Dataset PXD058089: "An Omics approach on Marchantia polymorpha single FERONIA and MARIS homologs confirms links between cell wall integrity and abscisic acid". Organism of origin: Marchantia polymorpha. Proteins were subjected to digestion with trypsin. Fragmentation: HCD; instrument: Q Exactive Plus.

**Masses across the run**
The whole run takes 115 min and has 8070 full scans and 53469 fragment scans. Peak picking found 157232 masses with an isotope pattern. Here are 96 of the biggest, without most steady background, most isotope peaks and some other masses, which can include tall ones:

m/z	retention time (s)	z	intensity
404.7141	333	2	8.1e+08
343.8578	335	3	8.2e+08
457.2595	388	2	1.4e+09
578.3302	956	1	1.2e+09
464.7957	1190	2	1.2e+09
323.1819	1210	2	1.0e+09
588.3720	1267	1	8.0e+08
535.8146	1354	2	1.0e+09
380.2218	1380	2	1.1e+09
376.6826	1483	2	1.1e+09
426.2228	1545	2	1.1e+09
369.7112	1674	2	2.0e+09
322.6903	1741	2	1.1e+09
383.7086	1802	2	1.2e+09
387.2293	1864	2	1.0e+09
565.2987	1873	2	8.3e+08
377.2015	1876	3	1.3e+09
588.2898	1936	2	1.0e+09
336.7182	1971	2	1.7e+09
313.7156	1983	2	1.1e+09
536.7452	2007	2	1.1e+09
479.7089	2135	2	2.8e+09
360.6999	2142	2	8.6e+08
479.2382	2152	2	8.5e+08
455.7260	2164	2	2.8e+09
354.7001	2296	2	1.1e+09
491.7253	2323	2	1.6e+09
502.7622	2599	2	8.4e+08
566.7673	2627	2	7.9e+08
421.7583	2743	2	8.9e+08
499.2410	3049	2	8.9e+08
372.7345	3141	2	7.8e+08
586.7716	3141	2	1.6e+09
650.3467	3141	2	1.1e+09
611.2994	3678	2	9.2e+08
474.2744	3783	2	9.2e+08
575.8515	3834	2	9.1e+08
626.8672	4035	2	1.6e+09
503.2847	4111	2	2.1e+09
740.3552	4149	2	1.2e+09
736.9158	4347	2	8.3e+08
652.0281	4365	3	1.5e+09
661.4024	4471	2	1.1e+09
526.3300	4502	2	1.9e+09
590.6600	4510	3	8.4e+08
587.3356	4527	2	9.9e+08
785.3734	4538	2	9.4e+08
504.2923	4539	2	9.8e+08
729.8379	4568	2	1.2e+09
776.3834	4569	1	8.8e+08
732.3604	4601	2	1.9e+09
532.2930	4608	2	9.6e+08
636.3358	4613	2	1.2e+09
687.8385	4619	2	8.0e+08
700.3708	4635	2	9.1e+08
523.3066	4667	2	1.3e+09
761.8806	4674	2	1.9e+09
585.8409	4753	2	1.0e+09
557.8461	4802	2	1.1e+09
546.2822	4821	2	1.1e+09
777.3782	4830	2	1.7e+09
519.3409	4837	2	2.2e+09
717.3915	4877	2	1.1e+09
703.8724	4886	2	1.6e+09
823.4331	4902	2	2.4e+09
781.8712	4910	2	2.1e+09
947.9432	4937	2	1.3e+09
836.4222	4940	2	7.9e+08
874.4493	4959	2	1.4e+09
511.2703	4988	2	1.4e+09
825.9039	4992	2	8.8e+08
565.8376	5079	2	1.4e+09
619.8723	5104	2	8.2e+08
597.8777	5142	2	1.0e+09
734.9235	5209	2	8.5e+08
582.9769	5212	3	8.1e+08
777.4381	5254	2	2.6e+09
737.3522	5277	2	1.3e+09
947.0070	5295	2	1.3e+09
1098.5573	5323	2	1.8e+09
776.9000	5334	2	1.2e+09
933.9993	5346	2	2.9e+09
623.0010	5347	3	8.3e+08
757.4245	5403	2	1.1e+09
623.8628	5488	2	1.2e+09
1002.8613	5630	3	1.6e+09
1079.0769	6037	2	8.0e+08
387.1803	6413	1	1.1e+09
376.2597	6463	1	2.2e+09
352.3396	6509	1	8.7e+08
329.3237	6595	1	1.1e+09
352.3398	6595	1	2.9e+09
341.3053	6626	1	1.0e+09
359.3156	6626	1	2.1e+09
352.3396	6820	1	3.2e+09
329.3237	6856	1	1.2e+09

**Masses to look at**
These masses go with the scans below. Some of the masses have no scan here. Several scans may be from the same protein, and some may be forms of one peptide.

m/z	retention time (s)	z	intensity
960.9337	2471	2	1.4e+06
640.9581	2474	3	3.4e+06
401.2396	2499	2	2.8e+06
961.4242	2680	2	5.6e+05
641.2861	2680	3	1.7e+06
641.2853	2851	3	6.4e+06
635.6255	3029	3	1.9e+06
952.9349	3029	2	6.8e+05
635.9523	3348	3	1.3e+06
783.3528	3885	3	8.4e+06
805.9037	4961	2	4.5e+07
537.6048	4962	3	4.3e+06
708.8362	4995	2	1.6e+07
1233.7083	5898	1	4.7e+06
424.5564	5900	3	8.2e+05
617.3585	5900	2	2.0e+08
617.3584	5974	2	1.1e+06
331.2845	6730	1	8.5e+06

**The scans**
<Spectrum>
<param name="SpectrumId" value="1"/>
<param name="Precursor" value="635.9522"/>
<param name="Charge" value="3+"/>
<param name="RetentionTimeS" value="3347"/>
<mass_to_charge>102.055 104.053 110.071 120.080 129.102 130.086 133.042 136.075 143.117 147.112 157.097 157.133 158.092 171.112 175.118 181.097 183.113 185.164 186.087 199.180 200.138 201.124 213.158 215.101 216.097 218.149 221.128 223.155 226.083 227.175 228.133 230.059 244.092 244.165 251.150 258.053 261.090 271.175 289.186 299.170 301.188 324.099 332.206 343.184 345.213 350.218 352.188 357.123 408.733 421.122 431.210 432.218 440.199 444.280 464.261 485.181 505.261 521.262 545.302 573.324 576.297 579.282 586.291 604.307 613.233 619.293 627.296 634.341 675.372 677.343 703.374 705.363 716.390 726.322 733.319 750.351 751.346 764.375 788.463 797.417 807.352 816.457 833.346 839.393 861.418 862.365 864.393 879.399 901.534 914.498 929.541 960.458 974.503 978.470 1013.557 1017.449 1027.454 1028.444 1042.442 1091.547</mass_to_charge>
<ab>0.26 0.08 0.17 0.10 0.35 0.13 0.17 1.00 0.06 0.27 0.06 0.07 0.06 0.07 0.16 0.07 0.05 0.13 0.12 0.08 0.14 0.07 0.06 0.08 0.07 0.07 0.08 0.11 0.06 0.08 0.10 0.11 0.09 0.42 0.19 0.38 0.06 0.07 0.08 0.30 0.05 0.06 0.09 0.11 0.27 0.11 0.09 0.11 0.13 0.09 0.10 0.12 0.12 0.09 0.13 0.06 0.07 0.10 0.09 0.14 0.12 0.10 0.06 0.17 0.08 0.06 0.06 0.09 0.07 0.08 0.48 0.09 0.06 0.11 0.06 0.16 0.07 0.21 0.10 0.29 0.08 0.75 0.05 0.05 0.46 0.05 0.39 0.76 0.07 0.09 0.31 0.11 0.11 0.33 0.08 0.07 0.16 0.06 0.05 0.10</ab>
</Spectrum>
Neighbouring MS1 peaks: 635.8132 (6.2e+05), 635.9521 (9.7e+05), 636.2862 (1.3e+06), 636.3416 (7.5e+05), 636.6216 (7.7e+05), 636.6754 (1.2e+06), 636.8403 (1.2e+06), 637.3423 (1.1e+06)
Peak identities: 136.075 = imm(Y); 879.399 = b8; 244.165 = y2; 864.393 = y7; 129.102 = y1-H2O; 345.213 = y3; 147.112 = y1; 102.055 = imm(E); 251.150 = b2; 133.042 = imm(C(cam)); 110.071 = imm(H); 1027.454 = y8; 750.351 = b7; 573.324 = y5; 130.086 = y1-NH3; 464.261 = b4; 440.199 = b8++; 350.218 = b3; 223.155 = a2; 579.282 = b5; 421.122 = internal C[Carbamidomethyl]ME; 444.280 = y4; 332.206 = b3-H2O; 104.053 = imm(M); 733.319 = b7-NH3; 862.365 = b8-NH3
Proposed peptides:
1) HLVNN[Deamidated]GNEYC[Carbamidomethyl]MEVTPK (95%)

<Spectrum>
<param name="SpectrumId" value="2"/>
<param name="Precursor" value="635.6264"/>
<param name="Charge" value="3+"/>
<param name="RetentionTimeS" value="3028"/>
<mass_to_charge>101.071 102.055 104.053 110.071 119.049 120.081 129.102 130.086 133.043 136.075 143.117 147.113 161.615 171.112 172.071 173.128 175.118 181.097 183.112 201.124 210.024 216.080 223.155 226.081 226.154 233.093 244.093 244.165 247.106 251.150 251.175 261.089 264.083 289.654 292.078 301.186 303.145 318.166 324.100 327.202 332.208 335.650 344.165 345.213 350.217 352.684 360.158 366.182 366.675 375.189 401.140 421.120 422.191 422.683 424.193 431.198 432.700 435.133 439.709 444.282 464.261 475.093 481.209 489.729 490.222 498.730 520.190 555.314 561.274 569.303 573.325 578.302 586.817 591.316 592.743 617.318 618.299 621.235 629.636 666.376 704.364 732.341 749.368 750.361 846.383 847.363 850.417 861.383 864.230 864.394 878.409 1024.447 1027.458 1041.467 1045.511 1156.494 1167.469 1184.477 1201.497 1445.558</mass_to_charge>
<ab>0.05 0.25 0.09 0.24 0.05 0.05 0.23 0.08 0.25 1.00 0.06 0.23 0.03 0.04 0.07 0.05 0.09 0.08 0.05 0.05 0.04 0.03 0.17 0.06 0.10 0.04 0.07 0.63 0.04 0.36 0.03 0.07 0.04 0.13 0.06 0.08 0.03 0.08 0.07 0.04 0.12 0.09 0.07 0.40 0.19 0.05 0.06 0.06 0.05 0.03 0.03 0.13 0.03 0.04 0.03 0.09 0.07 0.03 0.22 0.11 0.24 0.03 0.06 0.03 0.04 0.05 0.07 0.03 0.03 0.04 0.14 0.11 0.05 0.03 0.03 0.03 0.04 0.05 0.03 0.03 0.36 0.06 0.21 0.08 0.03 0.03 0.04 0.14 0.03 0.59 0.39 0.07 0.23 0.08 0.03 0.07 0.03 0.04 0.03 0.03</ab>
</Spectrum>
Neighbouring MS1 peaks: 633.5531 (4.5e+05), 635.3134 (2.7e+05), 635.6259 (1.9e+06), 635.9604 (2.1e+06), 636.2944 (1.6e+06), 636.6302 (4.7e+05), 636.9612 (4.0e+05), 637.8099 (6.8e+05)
Against scan 1, the neutral mass is about 0.98 Da lighter. Shared peaks include scan 1's b4, y1, y2, y3, y4, y5, y7 and y8. Shifted by that mass, divided by the ion's charge: that scan's b5 to 578.302, b7 to 749.368, b8 to 878.409, b8++ to 439.709.
Peak identities: 136.075 = imm(Y); 244.165 = y2; 864.394 = y7; 345.213 = y3; 878.409 = b8; 704.364 = y6; 251.150 = b2; 133.043 = imm(C(cam)); 102.055 = imm(E); 110.071 = imm(H); 464.261 = b4; 1027.458 = y8; 147.113 = y1; 129.102 = y1-H2O; 439.709 = b8++; 749.368 = b7; 350.217 = b3; 223.155 = a2; 573.325 = y5; 861.383 = b8-NH3; 289.654 = b5++; 421.120 = internal C[Carbamidomethyl]ME; 332.208 = b3-H2O; 578.302 = b5; 444.282 = y4; 226.154 = y2-H2O; 104.053 = imm(M); 431.198 = b8-NH3++; 130.086 = y1-NH3; 1041.467 = b9; 318.166 = b6++; 1024.447 = b9-NH3; 261.089 = internal ME; 244.093 = internal NE; 172.071 = internal NG; 1156.494 = y9; 432.700 = y7++; 324.100 = internal YC[Carbamidomethyl]; 520.190 = internal C[Carbamidomethyl]MEV; 226.081 = internal NE-H2O; 732.341 = b7-NH3; 360.158 = internal MEV; 366.182 = b7-H2O++; 292.078 = internal C[Carbamidomethyl]M; 183.112 = internal VT-H2O; 366.675 = b7-NH3++; 201.124 = internal VT; 352.684 = y6++; 173.128 = internal VT-CO; 1184.477 = b10-NH3; 618.299 = b6-NH3; 850.417 = a8; 264.083 = internal C[Carbamidomethyl]M-CO; 233.093 = internal ME-CO; 327.202 = y3-H2O; 846.383 = y7-H2O; 592.743 = b10-NH3++; 617.318 = b6-H2O; 1201.497 = b10; 555.314 = y5-H2O; 847.363 = y7-NH3; 561.274 = b5-NH3; 375.189 = b7++
Proposed peptides:
1) HLVNNGNEYC[Carbamidomethyl]MEVTPK (99%)

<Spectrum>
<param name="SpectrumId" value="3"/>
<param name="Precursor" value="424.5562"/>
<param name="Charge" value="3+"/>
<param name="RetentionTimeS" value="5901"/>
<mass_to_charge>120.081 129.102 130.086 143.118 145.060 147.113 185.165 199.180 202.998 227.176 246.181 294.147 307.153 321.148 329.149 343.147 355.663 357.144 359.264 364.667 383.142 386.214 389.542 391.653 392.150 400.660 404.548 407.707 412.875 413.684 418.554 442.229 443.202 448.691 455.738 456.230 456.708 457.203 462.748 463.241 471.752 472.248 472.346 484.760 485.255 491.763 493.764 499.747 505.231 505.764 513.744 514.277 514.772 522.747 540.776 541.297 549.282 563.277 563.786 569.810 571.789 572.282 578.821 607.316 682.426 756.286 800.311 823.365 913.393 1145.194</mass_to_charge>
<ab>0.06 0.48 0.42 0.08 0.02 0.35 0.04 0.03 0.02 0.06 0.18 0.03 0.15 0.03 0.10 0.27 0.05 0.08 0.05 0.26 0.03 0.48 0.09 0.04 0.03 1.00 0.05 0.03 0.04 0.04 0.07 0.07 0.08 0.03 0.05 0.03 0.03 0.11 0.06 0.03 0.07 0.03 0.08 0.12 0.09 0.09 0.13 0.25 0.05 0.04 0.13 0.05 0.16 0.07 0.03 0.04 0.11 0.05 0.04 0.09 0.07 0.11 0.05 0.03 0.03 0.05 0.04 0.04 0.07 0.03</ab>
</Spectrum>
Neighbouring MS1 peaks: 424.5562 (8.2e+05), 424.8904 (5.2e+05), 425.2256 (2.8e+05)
Peak identities: 129.102 = y1-H2O; 386.214 = y10+++; 130.086 = y1-NH3; 147.113 = y1; 246.181 = y2; 493.764 = y8++; 484.760 = y8-H2O++; 569.810 = y10-H2O++; 485.255 = y8-NH3++; 472.346 = y4; 913.393 = b8; 418.554 = precursor-H2O+++; 120.081 = imm(F); 359.264 = y3; 578.821 = y10++; 800.311 = b7; 541.297 = y9-H2O++; 607.316 = y5-H2O; 145.060 = a2
Proposed peptides:
1) DGLTFLDLIVK, carrying a calcium ion in place of two protons (+37.947 Da) at an undetermined site (90%)

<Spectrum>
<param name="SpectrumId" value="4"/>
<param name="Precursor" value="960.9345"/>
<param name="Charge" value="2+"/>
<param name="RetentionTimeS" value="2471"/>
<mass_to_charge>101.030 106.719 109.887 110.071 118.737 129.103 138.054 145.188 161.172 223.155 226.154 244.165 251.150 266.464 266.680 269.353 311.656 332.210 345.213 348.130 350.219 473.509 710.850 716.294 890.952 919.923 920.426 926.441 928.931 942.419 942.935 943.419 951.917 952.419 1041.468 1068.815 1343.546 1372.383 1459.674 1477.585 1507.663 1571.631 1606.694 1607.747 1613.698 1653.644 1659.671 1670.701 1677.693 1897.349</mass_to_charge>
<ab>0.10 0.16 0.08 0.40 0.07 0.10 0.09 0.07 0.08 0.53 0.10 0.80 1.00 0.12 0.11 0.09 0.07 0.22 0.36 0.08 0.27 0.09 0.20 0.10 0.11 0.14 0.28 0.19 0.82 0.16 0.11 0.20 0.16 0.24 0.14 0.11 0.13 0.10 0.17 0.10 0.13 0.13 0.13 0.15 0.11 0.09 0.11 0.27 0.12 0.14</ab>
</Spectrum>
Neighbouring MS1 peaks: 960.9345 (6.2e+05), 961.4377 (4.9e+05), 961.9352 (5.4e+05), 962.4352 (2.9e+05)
Against scan 2, the neutral mass is about 16.00 Da heavier. The peaks in common include that scan's b2, b3, b9, y2 and y3.
Peak identities: 251.150 = b2; 928.931 = precursor-CH4SO++; 244.165 = y2; 223.155 = a2; 110.071 = imm(H); 345.213 = y3; 350.219 = b3; 1670.701 = y14; 952.419 = precursor-NH3++; 332.210 = b3-H2O; 951.917 = precursor-H2O++; 1041.468 = b9; 1571.631 = y13; 1343.546 = y11; 1677.693 = b14; 1613.698 = b14-CH4SO; 1659.671 = b14-H2O; 226.154 = y2-H2O; 1477.585 = b12; 129.103 = y1-H2O
Proposed peptides:
1) HLVNNGNEYC[Carbamidomethyl]M[Oxidation]EVTPK (90%)

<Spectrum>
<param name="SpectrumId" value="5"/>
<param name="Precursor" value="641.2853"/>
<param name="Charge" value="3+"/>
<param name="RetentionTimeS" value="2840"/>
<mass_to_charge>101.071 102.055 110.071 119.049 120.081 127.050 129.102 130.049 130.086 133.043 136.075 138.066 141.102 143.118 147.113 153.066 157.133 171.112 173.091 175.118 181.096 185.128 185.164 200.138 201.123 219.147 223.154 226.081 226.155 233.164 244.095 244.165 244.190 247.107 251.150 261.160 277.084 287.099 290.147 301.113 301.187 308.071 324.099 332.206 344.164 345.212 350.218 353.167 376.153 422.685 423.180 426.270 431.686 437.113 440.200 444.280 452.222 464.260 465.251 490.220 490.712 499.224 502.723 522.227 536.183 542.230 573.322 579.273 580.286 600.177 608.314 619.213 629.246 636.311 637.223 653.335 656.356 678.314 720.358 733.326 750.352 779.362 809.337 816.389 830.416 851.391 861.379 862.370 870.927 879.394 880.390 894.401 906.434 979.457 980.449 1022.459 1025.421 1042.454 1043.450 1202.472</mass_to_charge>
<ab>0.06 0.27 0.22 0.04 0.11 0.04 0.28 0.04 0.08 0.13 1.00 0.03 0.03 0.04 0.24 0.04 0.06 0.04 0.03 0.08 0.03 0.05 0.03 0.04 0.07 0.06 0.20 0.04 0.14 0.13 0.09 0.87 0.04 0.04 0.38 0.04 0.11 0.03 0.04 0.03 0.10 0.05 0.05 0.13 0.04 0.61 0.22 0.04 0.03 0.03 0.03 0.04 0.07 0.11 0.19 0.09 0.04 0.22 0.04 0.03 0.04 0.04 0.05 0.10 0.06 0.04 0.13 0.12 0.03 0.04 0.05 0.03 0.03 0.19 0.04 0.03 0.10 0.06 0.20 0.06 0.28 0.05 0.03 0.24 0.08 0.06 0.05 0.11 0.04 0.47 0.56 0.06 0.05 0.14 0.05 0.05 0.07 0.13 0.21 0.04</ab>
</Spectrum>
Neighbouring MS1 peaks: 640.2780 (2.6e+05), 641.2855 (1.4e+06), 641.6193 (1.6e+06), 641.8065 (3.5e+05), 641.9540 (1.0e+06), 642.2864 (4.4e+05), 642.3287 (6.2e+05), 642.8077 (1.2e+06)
Against scan 4, the neutral mass is about 0.98 Da heavier. The peaks in common include scan 4's b2, b3, y2 and y3. Moved by the same mass: that scan's b9 to 1042.454.
Peak identities: 136.075 = imm(Y); 244.165 = y2; 345.212 = y3; 880.390 = y7; 879.394 = b8; 251.150 = b2; 129.102 = y1-H2O; 750.352 = b7; 102.055 = imm(E); 816.389 = y7-CH4SO; 147.113 = y1; 464.260 = b4; 110.071 = imm(H); 350.218 = b3; 1043.450 = y8; 223.154 = a2; 720.358 = y6; 440.200 = b8++; 636.311 = b6; 979.457 = y8-CH4SO; 226.155 = y2-H2O; 573.322 = y5; 332.206 = b3-H2O; 133.043 = imm(C(cam)); 1042.454 = b9; 277.084 = internal M[Oxidation]E; 862.370 = b8-NH3; 437.113 = internal C[Carbamidomethyl]M[Oxidation]E; 522.227 = y8++; 656.356 = y6-CH4SO; 444.280 = y4; 130.086 = y1-NH3; 1025.421 = b9-NH3; 431.686 = b8-NH3++; 201.123 = internal VT; 733.326 = b7-NH3; 536.183 = internal C[Carbamidomethyl]M[Oxidation]EV; 308.071 = internal C[Carbamidomethyl]M[Oxidation]; 861.379 = b8-H2O; 608.314 = a6; 324.099 = internal YC[Carbamidomethyl]; 600.177 = internal EYC[Carbamidomethyl]M[Oxidation]; 290.147 = b5++; 426.270 = y4-H2O; 301.113 = internal GNE; 376.153 = internal M[Oxidation]EV; 287.099 = internal NN[Deamidated]G
Proposed peptides:
1) HLVNN[Deamidated]GNEYC[Carbamidomethyl]M[Oxidation]EVTPK (95%)

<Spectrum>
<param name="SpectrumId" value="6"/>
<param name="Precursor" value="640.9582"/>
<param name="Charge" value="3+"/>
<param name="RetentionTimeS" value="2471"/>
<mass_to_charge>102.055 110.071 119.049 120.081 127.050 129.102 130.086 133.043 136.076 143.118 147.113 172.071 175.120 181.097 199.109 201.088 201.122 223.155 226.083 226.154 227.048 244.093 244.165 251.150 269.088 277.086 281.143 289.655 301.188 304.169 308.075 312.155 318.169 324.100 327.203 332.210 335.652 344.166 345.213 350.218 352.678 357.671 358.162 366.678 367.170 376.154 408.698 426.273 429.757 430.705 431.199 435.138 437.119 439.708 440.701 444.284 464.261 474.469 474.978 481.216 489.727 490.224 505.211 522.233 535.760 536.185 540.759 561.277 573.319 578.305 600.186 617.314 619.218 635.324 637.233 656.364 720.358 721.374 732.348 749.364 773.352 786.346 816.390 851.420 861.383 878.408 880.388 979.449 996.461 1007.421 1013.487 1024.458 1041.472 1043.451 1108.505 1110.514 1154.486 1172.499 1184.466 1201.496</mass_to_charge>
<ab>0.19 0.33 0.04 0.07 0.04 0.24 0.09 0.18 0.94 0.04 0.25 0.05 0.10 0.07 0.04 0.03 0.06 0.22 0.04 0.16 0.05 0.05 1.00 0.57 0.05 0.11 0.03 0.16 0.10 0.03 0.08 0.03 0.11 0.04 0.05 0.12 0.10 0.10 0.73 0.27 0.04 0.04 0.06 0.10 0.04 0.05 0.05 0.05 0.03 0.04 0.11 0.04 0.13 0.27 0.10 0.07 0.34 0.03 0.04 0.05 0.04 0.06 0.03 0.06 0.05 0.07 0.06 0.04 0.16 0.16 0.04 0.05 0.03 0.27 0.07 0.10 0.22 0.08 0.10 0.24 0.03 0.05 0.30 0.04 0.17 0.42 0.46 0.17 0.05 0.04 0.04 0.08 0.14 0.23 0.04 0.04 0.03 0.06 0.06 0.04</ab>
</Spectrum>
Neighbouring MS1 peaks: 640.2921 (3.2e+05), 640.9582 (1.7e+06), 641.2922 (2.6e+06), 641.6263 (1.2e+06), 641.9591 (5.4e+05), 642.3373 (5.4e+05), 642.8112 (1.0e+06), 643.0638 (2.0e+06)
The same neutral mass as scan 4, in a different charge state and at about the same time. Shared peaks include that scan's b2, b3, b9, y2 and y3.
Peak identities: 244.165 = y2; 136.076 = imm(Y); 345.213 = y3; 251.150 = b2; 880.388 = y7; 878.408 = b8; 464.261 = b4; 110.071 = imm(H); 816.390 = y7-CH4SO; 439.708 = b8++; 635.324 = b6; 350.218 = b3; 147.113 = y1; 129.102 = y1-H2O; 749.364 = b7; 1043.451 = y8; 720.358 = y6; 223.155 = a2; 102.055 = imm(E); 133.043 = imm(C(cam)); 979.449 = y8-CH4SO; 861.383 = b8-NH3; 226.154 = y2-H2O; 578.305 = b5; 573.319 = y5; 289.655 = b5++; 1041.472 = b9; 332.210 = b3-H2O; 318.169 = b6++; 277.086 = internal M[Oxidation]E; 431.199 = b8-NH3++; 366.678 = b7-NH3++; 440.701 = y7++; 656.364 = y6-CH4SO; 130.086 = y1-NH3; 308.075 = internal C[Carbamidomethyl]M[Oxidation]; 721.374 = a7; 444.284 = y4; 536.185 = internal C[Carbamidomethyl]M[Oxidation]EV; 201.122 = internal VT; 1172.499 = y9; 1184.466 = b10-NH3; 522.233 = y8++; 426.273 = y4-H2O; 327.203 = y3-H2O; 172.071 = internal NG; 617.314 = b6-H2O; 244.093 = internal NE; 408.698 = y7-CH4SO++; 376.154 = internal M[Oxidation]EV; 226.083 = internal NE-H2O; 324.100 = internal YC[Carbamidomethyl]; 561.277 = b5-NH3; 430.705 = b8-H2O++; 1201.496 = b10; 281.143 = b5-NH3++; 1154.486 = y9-H2O
Proposed peptides:
1) HLVNNGNEYC[Carbamidomethyl]M[Oxidation]EVTPK (99%)

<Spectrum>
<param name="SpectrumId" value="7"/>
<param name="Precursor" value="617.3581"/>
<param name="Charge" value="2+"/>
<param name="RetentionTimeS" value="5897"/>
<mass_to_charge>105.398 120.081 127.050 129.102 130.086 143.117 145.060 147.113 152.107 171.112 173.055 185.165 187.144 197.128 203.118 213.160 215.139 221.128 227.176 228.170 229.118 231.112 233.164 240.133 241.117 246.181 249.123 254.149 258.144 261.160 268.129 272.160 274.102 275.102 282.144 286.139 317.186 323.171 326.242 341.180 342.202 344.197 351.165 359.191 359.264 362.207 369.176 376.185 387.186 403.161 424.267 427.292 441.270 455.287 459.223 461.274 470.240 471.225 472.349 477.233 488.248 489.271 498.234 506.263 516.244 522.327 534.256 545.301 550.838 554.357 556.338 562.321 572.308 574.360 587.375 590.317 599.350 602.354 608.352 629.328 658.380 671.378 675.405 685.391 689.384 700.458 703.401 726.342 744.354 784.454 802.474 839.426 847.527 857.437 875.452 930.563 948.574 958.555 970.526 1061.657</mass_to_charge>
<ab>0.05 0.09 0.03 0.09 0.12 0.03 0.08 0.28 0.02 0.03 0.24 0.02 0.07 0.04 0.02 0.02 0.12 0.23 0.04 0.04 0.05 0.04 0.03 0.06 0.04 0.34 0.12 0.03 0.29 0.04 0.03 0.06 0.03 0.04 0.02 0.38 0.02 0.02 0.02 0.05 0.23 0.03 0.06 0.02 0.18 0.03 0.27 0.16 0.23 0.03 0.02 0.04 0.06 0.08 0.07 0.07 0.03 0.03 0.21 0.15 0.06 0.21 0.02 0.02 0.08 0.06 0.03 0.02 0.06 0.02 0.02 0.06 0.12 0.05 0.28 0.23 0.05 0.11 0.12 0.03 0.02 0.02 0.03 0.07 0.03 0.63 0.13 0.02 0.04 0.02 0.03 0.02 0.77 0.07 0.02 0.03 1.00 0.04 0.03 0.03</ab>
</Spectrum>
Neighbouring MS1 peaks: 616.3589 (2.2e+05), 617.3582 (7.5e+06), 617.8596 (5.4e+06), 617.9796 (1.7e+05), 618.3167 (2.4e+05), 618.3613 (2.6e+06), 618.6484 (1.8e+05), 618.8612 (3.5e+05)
Relative to scan 3, this peptide measures about 37.95 Da lighter. The peaks in common include that scan's y1, y2, y3 and y4. Moved by the same mass: that scan's b8 to 875.452.
Peak identities: 948.574 = y8; 847.527 = y7; 700.458 = y6; 286.139 = b3; 246.181 = y2; 258.144 = a3; 587.375 = y5; 147.113 = y1; 369.176 = b4-H2O; 173.055 = b2; 342.202 = internal LDL; 387.186 = b4; 221.128 = internal TF-CO; 472.349 = y4; 489.271 = internal FLDL; 359.264 = y3; 376.185 = internal FLD; 477.233 = internal TFLD; 215.139 = internal LT; 130.086 = y1-NH3; 249.123 = internal TF; 608.352 = precursor-H2O++; 129.102 = y1-H2O; 120.081 = imm(F); 516.244 = b5-H2O; 455.287 = internal LDLI; 145.060 = a2; 187.144 = internal LT-CO; 857.437 = b8-H2O; 522.327 = y9-H2O++; 441.270 = internal DLIV; 550.838 = y10-H2O++; 272.160 = internal GLT; 229.118 = internal LD; 744.354 = b7-H2O; 227.176 = internal LI; 261.160 = internal FL; 231.112 = internal TF-H2O; 197.128 = internal LT-H2O; 228.170 = y2-H2O; 254.149 = internal GLT-H2O; 171.112 = internal GL; 143.117 = internal GL-CO; 930.563 = y8-H2O; 1061.657 = y9; 970.526 = b9-H2O; 362.207 = internal LTF; 268.129 = b3-H2O; 534.256 = b5; 344.197 = internal LTF-H2O; 629.328 = b6-H2O; 233.164 = internal FL-CO; 506.263 = a5; 359.191 = a4; 424.267 = y7++; 185.165 = internal IV-CO; 875.452 = b8; 326.242 = internal LIV; 213.160 = internal IV
Proposed peptides:
1) DGLTFLDLIVK (99%)

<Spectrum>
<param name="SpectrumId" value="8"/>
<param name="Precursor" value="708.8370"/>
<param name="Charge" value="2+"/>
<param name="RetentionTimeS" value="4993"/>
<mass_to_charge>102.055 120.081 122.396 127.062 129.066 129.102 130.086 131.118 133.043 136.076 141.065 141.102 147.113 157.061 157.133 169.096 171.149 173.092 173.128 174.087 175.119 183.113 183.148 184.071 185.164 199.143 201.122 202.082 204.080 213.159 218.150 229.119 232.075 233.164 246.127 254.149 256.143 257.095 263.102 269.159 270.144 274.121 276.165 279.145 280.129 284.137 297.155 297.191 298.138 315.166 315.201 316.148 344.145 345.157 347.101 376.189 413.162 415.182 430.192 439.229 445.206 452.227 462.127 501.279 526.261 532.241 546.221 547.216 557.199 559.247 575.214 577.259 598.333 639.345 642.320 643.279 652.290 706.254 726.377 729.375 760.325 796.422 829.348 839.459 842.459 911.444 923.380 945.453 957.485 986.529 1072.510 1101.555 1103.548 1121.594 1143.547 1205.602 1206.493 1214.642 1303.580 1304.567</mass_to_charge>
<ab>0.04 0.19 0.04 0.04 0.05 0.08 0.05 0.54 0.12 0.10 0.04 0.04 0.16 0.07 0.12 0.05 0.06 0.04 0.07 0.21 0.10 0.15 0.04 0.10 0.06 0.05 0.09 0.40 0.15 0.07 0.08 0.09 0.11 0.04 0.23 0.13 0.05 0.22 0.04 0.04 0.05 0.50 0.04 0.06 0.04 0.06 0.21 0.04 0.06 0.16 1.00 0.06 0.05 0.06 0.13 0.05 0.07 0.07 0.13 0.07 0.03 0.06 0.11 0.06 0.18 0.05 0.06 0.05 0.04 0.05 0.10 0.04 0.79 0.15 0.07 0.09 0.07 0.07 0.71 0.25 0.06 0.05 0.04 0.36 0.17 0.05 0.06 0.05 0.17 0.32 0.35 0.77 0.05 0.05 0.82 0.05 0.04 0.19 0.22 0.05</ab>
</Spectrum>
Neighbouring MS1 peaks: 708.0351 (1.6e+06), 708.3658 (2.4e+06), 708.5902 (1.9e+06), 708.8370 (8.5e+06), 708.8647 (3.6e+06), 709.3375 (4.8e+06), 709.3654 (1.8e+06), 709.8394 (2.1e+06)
Peak identities: 315.201 = y3; 1143.547 = y10; 598.333 = y5; 274.121 = b2; 1072.510 = y9; 729.375 = y6; 246.127 = a2; 1303.580 = y11; 957.485 = y8; 842.459 = y7; 147.113 = y1; 347.101 = internal C[Carbamidomethyl]AD; 133.043 = imm(C(cam)); 462.127 = internal C[Carbamidomethyl]ADD; 575.214 = b5; 643.279 = y11-H2O++; 201.122 = y2-NH3; 129.102 = y1-H2O; 218.150 = y2; 415.182 = internal ADDL; 652.290 = y11++; 345.157 = b3; 452.227 = internal PWPA; 501.279 = y4; 344.145 = internal DDL; 130.086 = y1-NH3; 547.216 = a5; 297.191 = y3-H2O; 557.199 = b5-H2O
Proposed peptides:
1) IC[Carbamidomethyl]ADDLMPWPAK (99%)

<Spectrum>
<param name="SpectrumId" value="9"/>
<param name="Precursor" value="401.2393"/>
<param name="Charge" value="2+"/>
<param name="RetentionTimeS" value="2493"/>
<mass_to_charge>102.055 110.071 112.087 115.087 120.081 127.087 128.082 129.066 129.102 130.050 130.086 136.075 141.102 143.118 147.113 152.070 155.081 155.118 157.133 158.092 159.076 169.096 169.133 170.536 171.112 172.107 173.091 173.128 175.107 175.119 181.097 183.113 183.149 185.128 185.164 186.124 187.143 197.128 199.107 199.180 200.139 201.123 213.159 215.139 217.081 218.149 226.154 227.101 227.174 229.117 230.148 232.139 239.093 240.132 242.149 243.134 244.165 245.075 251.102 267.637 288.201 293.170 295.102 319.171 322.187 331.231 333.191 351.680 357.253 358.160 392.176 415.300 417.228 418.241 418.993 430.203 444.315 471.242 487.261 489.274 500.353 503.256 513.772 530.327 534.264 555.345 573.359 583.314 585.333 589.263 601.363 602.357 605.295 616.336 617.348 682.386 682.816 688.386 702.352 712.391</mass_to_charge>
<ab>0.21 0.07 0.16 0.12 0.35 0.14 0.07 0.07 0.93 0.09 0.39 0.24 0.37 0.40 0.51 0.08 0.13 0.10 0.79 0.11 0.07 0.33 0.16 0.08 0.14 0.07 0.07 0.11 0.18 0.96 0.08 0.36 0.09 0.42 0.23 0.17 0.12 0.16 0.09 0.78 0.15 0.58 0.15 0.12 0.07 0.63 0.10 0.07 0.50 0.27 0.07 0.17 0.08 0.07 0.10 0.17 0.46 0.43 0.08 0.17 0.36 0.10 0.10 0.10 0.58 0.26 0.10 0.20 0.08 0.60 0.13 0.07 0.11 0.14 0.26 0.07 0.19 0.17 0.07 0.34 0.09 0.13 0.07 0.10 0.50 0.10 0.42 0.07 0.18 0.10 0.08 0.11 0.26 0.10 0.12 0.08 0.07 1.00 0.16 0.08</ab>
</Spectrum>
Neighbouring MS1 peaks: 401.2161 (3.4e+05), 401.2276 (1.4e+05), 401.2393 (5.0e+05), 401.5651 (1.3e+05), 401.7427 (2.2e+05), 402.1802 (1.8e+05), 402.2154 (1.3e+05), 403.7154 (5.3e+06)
Peak identities: 688.386 = y6; 129.102 = y1-H2O; 218.149 = y2; 358.160 = b3; 201.123 = a2; 147.113 = y1; 573.359 = y5; 130.086 = y1-NH3; 229.117 = b2; 331.231 = y3; 102.055 = imm(E); 444.315 = y4; 471.242 = b4; 200.139 = y2-H2O; 555.345 = y5-H2O
Proposed peptides:
1) LDELIAK (99%)

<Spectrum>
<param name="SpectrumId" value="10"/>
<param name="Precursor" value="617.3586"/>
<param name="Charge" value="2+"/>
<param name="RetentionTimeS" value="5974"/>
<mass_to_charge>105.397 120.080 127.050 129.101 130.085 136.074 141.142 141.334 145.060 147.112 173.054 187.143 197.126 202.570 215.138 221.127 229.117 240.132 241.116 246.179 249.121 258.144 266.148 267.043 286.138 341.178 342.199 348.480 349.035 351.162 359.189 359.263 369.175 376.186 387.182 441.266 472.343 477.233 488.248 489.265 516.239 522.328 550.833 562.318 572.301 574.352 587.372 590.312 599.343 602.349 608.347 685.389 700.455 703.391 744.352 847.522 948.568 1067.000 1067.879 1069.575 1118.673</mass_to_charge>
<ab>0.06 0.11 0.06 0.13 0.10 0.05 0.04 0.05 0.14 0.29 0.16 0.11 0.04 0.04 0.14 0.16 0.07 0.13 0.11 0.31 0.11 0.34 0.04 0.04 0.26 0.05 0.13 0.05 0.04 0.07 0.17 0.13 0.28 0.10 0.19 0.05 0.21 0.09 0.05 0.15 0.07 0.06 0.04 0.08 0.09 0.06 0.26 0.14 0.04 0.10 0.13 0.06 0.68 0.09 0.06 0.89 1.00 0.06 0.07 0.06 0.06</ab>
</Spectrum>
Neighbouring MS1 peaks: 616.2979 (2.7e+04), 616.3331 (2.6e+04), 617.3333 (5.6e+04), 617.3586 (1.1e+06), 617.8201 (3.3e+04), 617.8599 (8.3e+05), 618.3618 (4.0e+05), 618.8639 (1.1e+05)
Same precursor as scan 7. The peaks in common include scan 7's y1, y2, y3, y4, y5, y6, y7 and y8.
Peak identities: 948.568 = y8; 847.522 = y7; 700.455 = y6; 258.144 = a3; 246.179 = y2; 147.112 = y1; 369.175 = b4-H2O; 286.138 = b3; 587.372 = y5; 472.343 = y4; 387.182 = b4; 359.189 = a4; 173.054 = b2; 221.127 = internal TF-CO; 489.265 = internal FLDL; 145.060 = a2; 215.138 = internal LT; 608.347 = precursor-H2O++; 342.199 = internal LDL; 359.263 = y3; 129.101 = y1-H2O; 249.121 = internal TF; 120.080 = imm(F); 187.143 = internal LT-CO; 130.085 = y1-NH3; 376.186 = internal FLD; 477.233 = internal TFLD; 516.239 = b5-H2O; 229.117 = internal LD; 1118.673 = y10; 1069.575 = b10-H2O; 744.352 = b7-H2O; 522.328 = y9-H2O++; 441.266 = internal DLIV; 197.126 = internal LT-H2O; 550.833 = y10-H2O++
Proposed peptides:
1) DGLTFLDLIVK (99%)

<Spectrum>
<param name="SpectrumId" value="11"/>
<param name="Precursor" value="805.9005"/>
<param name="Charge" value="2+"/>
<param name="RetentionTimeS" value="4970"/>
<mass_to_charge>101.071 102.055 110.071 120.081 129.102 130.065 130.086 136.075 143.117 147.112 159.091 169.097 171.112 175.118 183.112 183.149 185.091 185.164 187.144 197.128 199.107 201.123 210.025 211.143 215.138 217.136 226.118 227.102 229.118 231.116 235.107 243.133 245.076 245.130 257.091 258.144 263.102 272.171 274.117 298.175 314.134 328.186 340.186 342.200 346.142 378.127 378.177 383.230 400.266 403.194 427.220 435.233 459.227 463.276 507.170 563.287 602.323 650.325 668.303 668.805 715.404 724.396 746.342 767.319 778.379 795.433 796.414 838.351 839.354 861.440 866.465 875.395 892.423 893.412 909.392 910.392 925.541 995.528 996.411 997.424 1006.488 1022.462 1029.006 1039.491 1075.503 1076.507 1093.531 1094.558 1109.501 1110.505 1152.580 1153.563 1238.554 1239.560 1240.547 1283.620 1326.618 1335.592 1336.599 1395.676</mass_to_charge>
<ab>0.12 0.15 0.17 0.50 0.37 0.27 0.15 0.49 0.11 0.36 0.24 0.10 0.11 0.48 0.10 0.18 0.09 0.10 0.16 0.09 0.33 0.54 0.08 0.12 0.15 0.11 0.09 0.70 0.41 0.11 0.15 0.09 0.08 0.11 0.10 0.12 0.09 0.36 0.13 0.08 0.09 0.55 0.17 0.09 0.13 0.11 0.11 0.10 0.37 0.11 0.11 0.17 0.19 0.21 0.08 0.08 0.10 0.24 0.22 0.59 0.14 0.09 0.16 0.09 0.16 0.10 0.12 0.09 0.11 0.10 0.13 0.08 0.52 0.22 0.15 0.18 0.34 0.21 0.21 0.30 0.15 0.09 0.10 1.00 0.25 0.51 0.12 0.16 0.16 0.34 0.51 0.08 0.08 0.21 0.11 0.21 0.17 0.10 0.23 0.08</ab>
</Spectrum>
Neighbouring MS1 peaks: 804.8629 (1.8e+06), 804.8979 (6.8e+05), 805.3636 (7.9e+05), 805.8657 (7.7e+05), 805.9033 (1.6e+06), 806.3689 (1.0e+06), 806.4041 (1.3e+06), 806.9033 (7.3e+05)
Peak identities: 1039.491 = y8; 328.186 = b3; 201.123 = a2; 892.423 = y7; 1152.580 = y9; 120.081 = imm(F); 136.075 = imm(Y); 175.118 = y1; 229.118 = b2; 272.171 = y2; 650.325 = y5; 1283.620 = y10; 459.227 = b4; 435.233 = y3; 778.379 = y6; 346.142 = internal DVM; 101.071 = imm(Q); 1022.462 = y8-NH3; 563.287 = y4; 875.395 = y7-NH3
Proposed peptides:
1) LDVMLFNQSQYPR (99%)

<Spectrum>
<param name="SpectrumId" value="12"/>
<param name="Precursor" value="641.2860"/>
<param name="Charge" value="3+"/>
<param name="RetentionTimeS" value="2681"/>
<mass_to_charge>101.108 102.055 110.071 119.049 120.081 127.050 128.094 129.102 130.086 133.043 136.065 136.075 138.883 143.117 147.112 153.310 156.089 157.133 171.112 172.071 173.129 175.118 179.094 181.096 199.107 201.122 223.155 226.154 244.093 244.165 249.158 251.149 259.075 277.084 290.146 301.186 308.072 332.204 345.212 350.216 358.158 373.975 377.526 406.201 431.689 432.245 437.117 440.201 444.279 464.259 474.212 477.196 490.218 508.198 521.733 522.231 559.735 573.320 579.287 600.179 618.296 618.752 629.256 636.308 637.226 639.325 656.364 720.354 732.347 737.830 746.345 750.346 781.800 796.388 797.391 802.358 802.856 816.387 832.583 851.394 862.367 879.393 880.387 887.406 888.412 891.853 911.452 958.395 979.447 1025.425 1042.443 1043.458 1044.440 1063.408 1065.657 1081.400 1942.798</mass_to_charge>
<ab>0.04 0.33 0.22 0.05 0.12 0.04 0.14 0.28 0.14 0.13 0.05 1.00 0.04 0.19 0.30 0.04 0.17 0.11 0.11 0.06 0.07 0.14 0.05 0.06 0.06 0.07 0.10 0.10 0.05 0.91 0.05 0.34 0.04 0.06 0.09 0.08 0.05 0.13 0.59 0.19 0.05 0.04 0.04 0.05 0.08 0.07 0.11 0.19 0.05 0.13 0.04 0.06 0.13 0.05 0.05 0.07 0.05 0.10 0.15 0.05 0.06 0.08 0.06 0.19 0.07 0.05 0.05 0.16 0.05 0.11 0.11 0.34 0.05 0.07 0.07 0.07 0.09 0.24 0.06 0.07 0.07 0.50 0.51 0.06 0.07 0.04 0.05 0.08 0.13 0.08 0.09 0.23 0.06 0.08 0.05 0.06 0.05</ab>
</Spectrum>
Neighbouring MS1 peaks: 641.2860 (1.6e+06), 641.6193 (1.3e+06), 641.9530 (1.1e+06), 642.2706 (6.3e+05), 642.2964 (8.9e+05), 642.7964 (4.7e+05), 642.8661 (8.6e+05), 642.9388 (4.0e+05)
Same precursor as scan 5, but 3 min earlier. Recurring here: scan 5's y2, y3, y4, y5, y6, y7, y8 and y8++.
Peak identities: 136.075 = imm(Y); 244.165 = y2; 345.212 = y3; 880.387 = y7; 879.393 = b8; 251.149 = b2; 750.346 = b7; 102.055 = imm(E); 147.112 = y1; 129.102 = y1-H2O; 816.387 = y7-CH4SO; 1043.458 = y8; 110.071 = imm(H); 440.201 = b8++; 350.216 = b3; 636.308 = b6; 720.354 = y6; 579.287 = b5; 130.086 = y1-NH3; 464.259 = b4; 133.043 = imm(C(cam)); 332.204 = b3-H2O; 979.447 = y8-CH4SO; 171.112 = internal TP-CO; 437.117 = internal C[Carbamidomethyl]M[Oxidation]E; 226.154 = y2-H2O; 573.320 = y5; 223.155 = a2; 290.146 = b5++; 1042.443 = b9; 1025.425 = b9-NH3; 431.689 = b8-NH3++; 851.394 = a8; 201.122 = internal VT; 862.367 = b8-NH3; 173.129 = internal VT-CO; 522.231 = y8++; 277.084 = internal M[Oxidation]E; 172.071 = internal GN; 618.296 = b6-H2O; 199.107 = internal TP; 477.196 = internal M[Oxidation]EVT; 181.096 = internal TP-H2O; 656.364 = y6-CH4SO; 600.179 = internal EYC[Carbamidomethyl]M[Oxidation]; 732.347 = b7-H2O; 521.733 = b9++; 308.072 = internal C[Carbamidomethyl]M[Oxidation]; 444.279 = y4; 244.093 = internal NE; 259.075 = internal M[Oxidation]E-H2O; 101.108 = imm(K)
Proposed peptides:
1) HLVNN[Deamidated]GNEYC[Carbamidomethyl]M[Oxidation]EVTPK (99%)

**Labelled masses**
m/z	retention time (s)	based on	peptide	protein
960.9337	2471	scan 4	HLVNNGNEYC[Carbamidomethyl]M[Oxidation]EVTPK	UTP--glucose-1-phosphate uridylyltransferase (A0A176VMI2)
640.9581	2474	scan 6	HLVNNGNEYC[Carbamidomethyl]M[Oxidation]EVTPK	UTP--glucose-1-phosphate uridylyltransferase (A0A176VMI2)
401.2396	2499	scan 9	LDELIAK	UTP--glucose-1-phosphate uridylyltransferase (A0A176VMI2)
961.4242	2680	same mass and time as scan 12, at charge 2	HLVNN[Deamidated]GNEYC[Carbamidomethyl]M[Oxidation]EVTPK	UTP--glucose-1-phosphate uridylyltransferase (A0A176VMI2)
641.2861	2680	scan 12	HLVNN[Deamidated]GNEYC[Carbamidomethyl]M[Oxidation]EVTPK	UTP--glucose-1-phosphate uridylyltransferase (A0A176VMI2)
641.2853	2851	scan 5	HLVNN[Deamidated]GNEYC[Carbamidomethyl]M[Oxidation]EVTPK	UTP--glucose-1-phosphate uridylyltransferase (A0A176VMI2)
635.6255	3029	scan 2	HLVNNGNEYC[Carbamidomethyl]MEVTPK	UTP--glucose-1-phosphate uridylyltransferase (A0A176VMI2)
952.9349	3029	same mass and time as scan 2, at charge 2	HLVNNGNEYC[Carbamidomethyl]MEVTPK	UTP--glucose-1-phosphate uridylyltransferase (A0A176VMI2)
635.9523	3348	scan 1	HLVNN[Deamidated]GNEYC[Carbamidomethyl]MEVTPK	UTP--glucose-1-phosphate uridylyltransferase (A0A176VMI2)
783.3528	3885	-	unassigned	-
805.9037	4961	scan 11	LDVMLFNQSQYPR	UTP--glucose-1-phosphate uridylyltransferase (A0A176VMI2)
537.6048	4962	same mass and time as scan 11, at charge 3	LDVMLFNQSQYPR	UTP--glucose-1-phosphate uridylyltransferase (A0A176VMI2)
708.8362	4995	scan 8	IC[Carbamidomethyl]ADDLMPWPAK	UTP--glucose-1-phosphate uridylyltransferase (A0A176VMI2)
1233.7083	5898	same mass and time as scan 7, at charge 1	DGLTFLDLIVK	UTP--glucose-1-phosphate uridylyltransferase (A0A176VMI2)
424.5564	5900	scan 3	DGLTFLDLIVK plus a calcium ion in place of two protons (+37.947 Da), site not determined	UTP--glucose-1-phosphate uridylyltransferase (A0A176VMI2)
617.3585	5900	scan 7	DGLTFLDLIVK	UTP--glucose-1-phosphate uridylyltransferase (A0A176VMI2)
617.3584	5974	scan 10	DGLTFLDLIVK	UTP--glucose-1-phosphate uridylyltransferase (A0A176VMI2)
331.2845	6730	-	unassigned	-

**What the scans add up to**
- Scans 1, 2, 3, 4, 5, 6, 7, 8, 9, 10, 11 and 12: 5 peptides of UTP--glucose-1-phosphate uridylyltransferase (AXG93_267s1180, A0A176VMI2). These scans cover residues 111-121, 160-184, 210-216 and 240-255 of its 476 residues.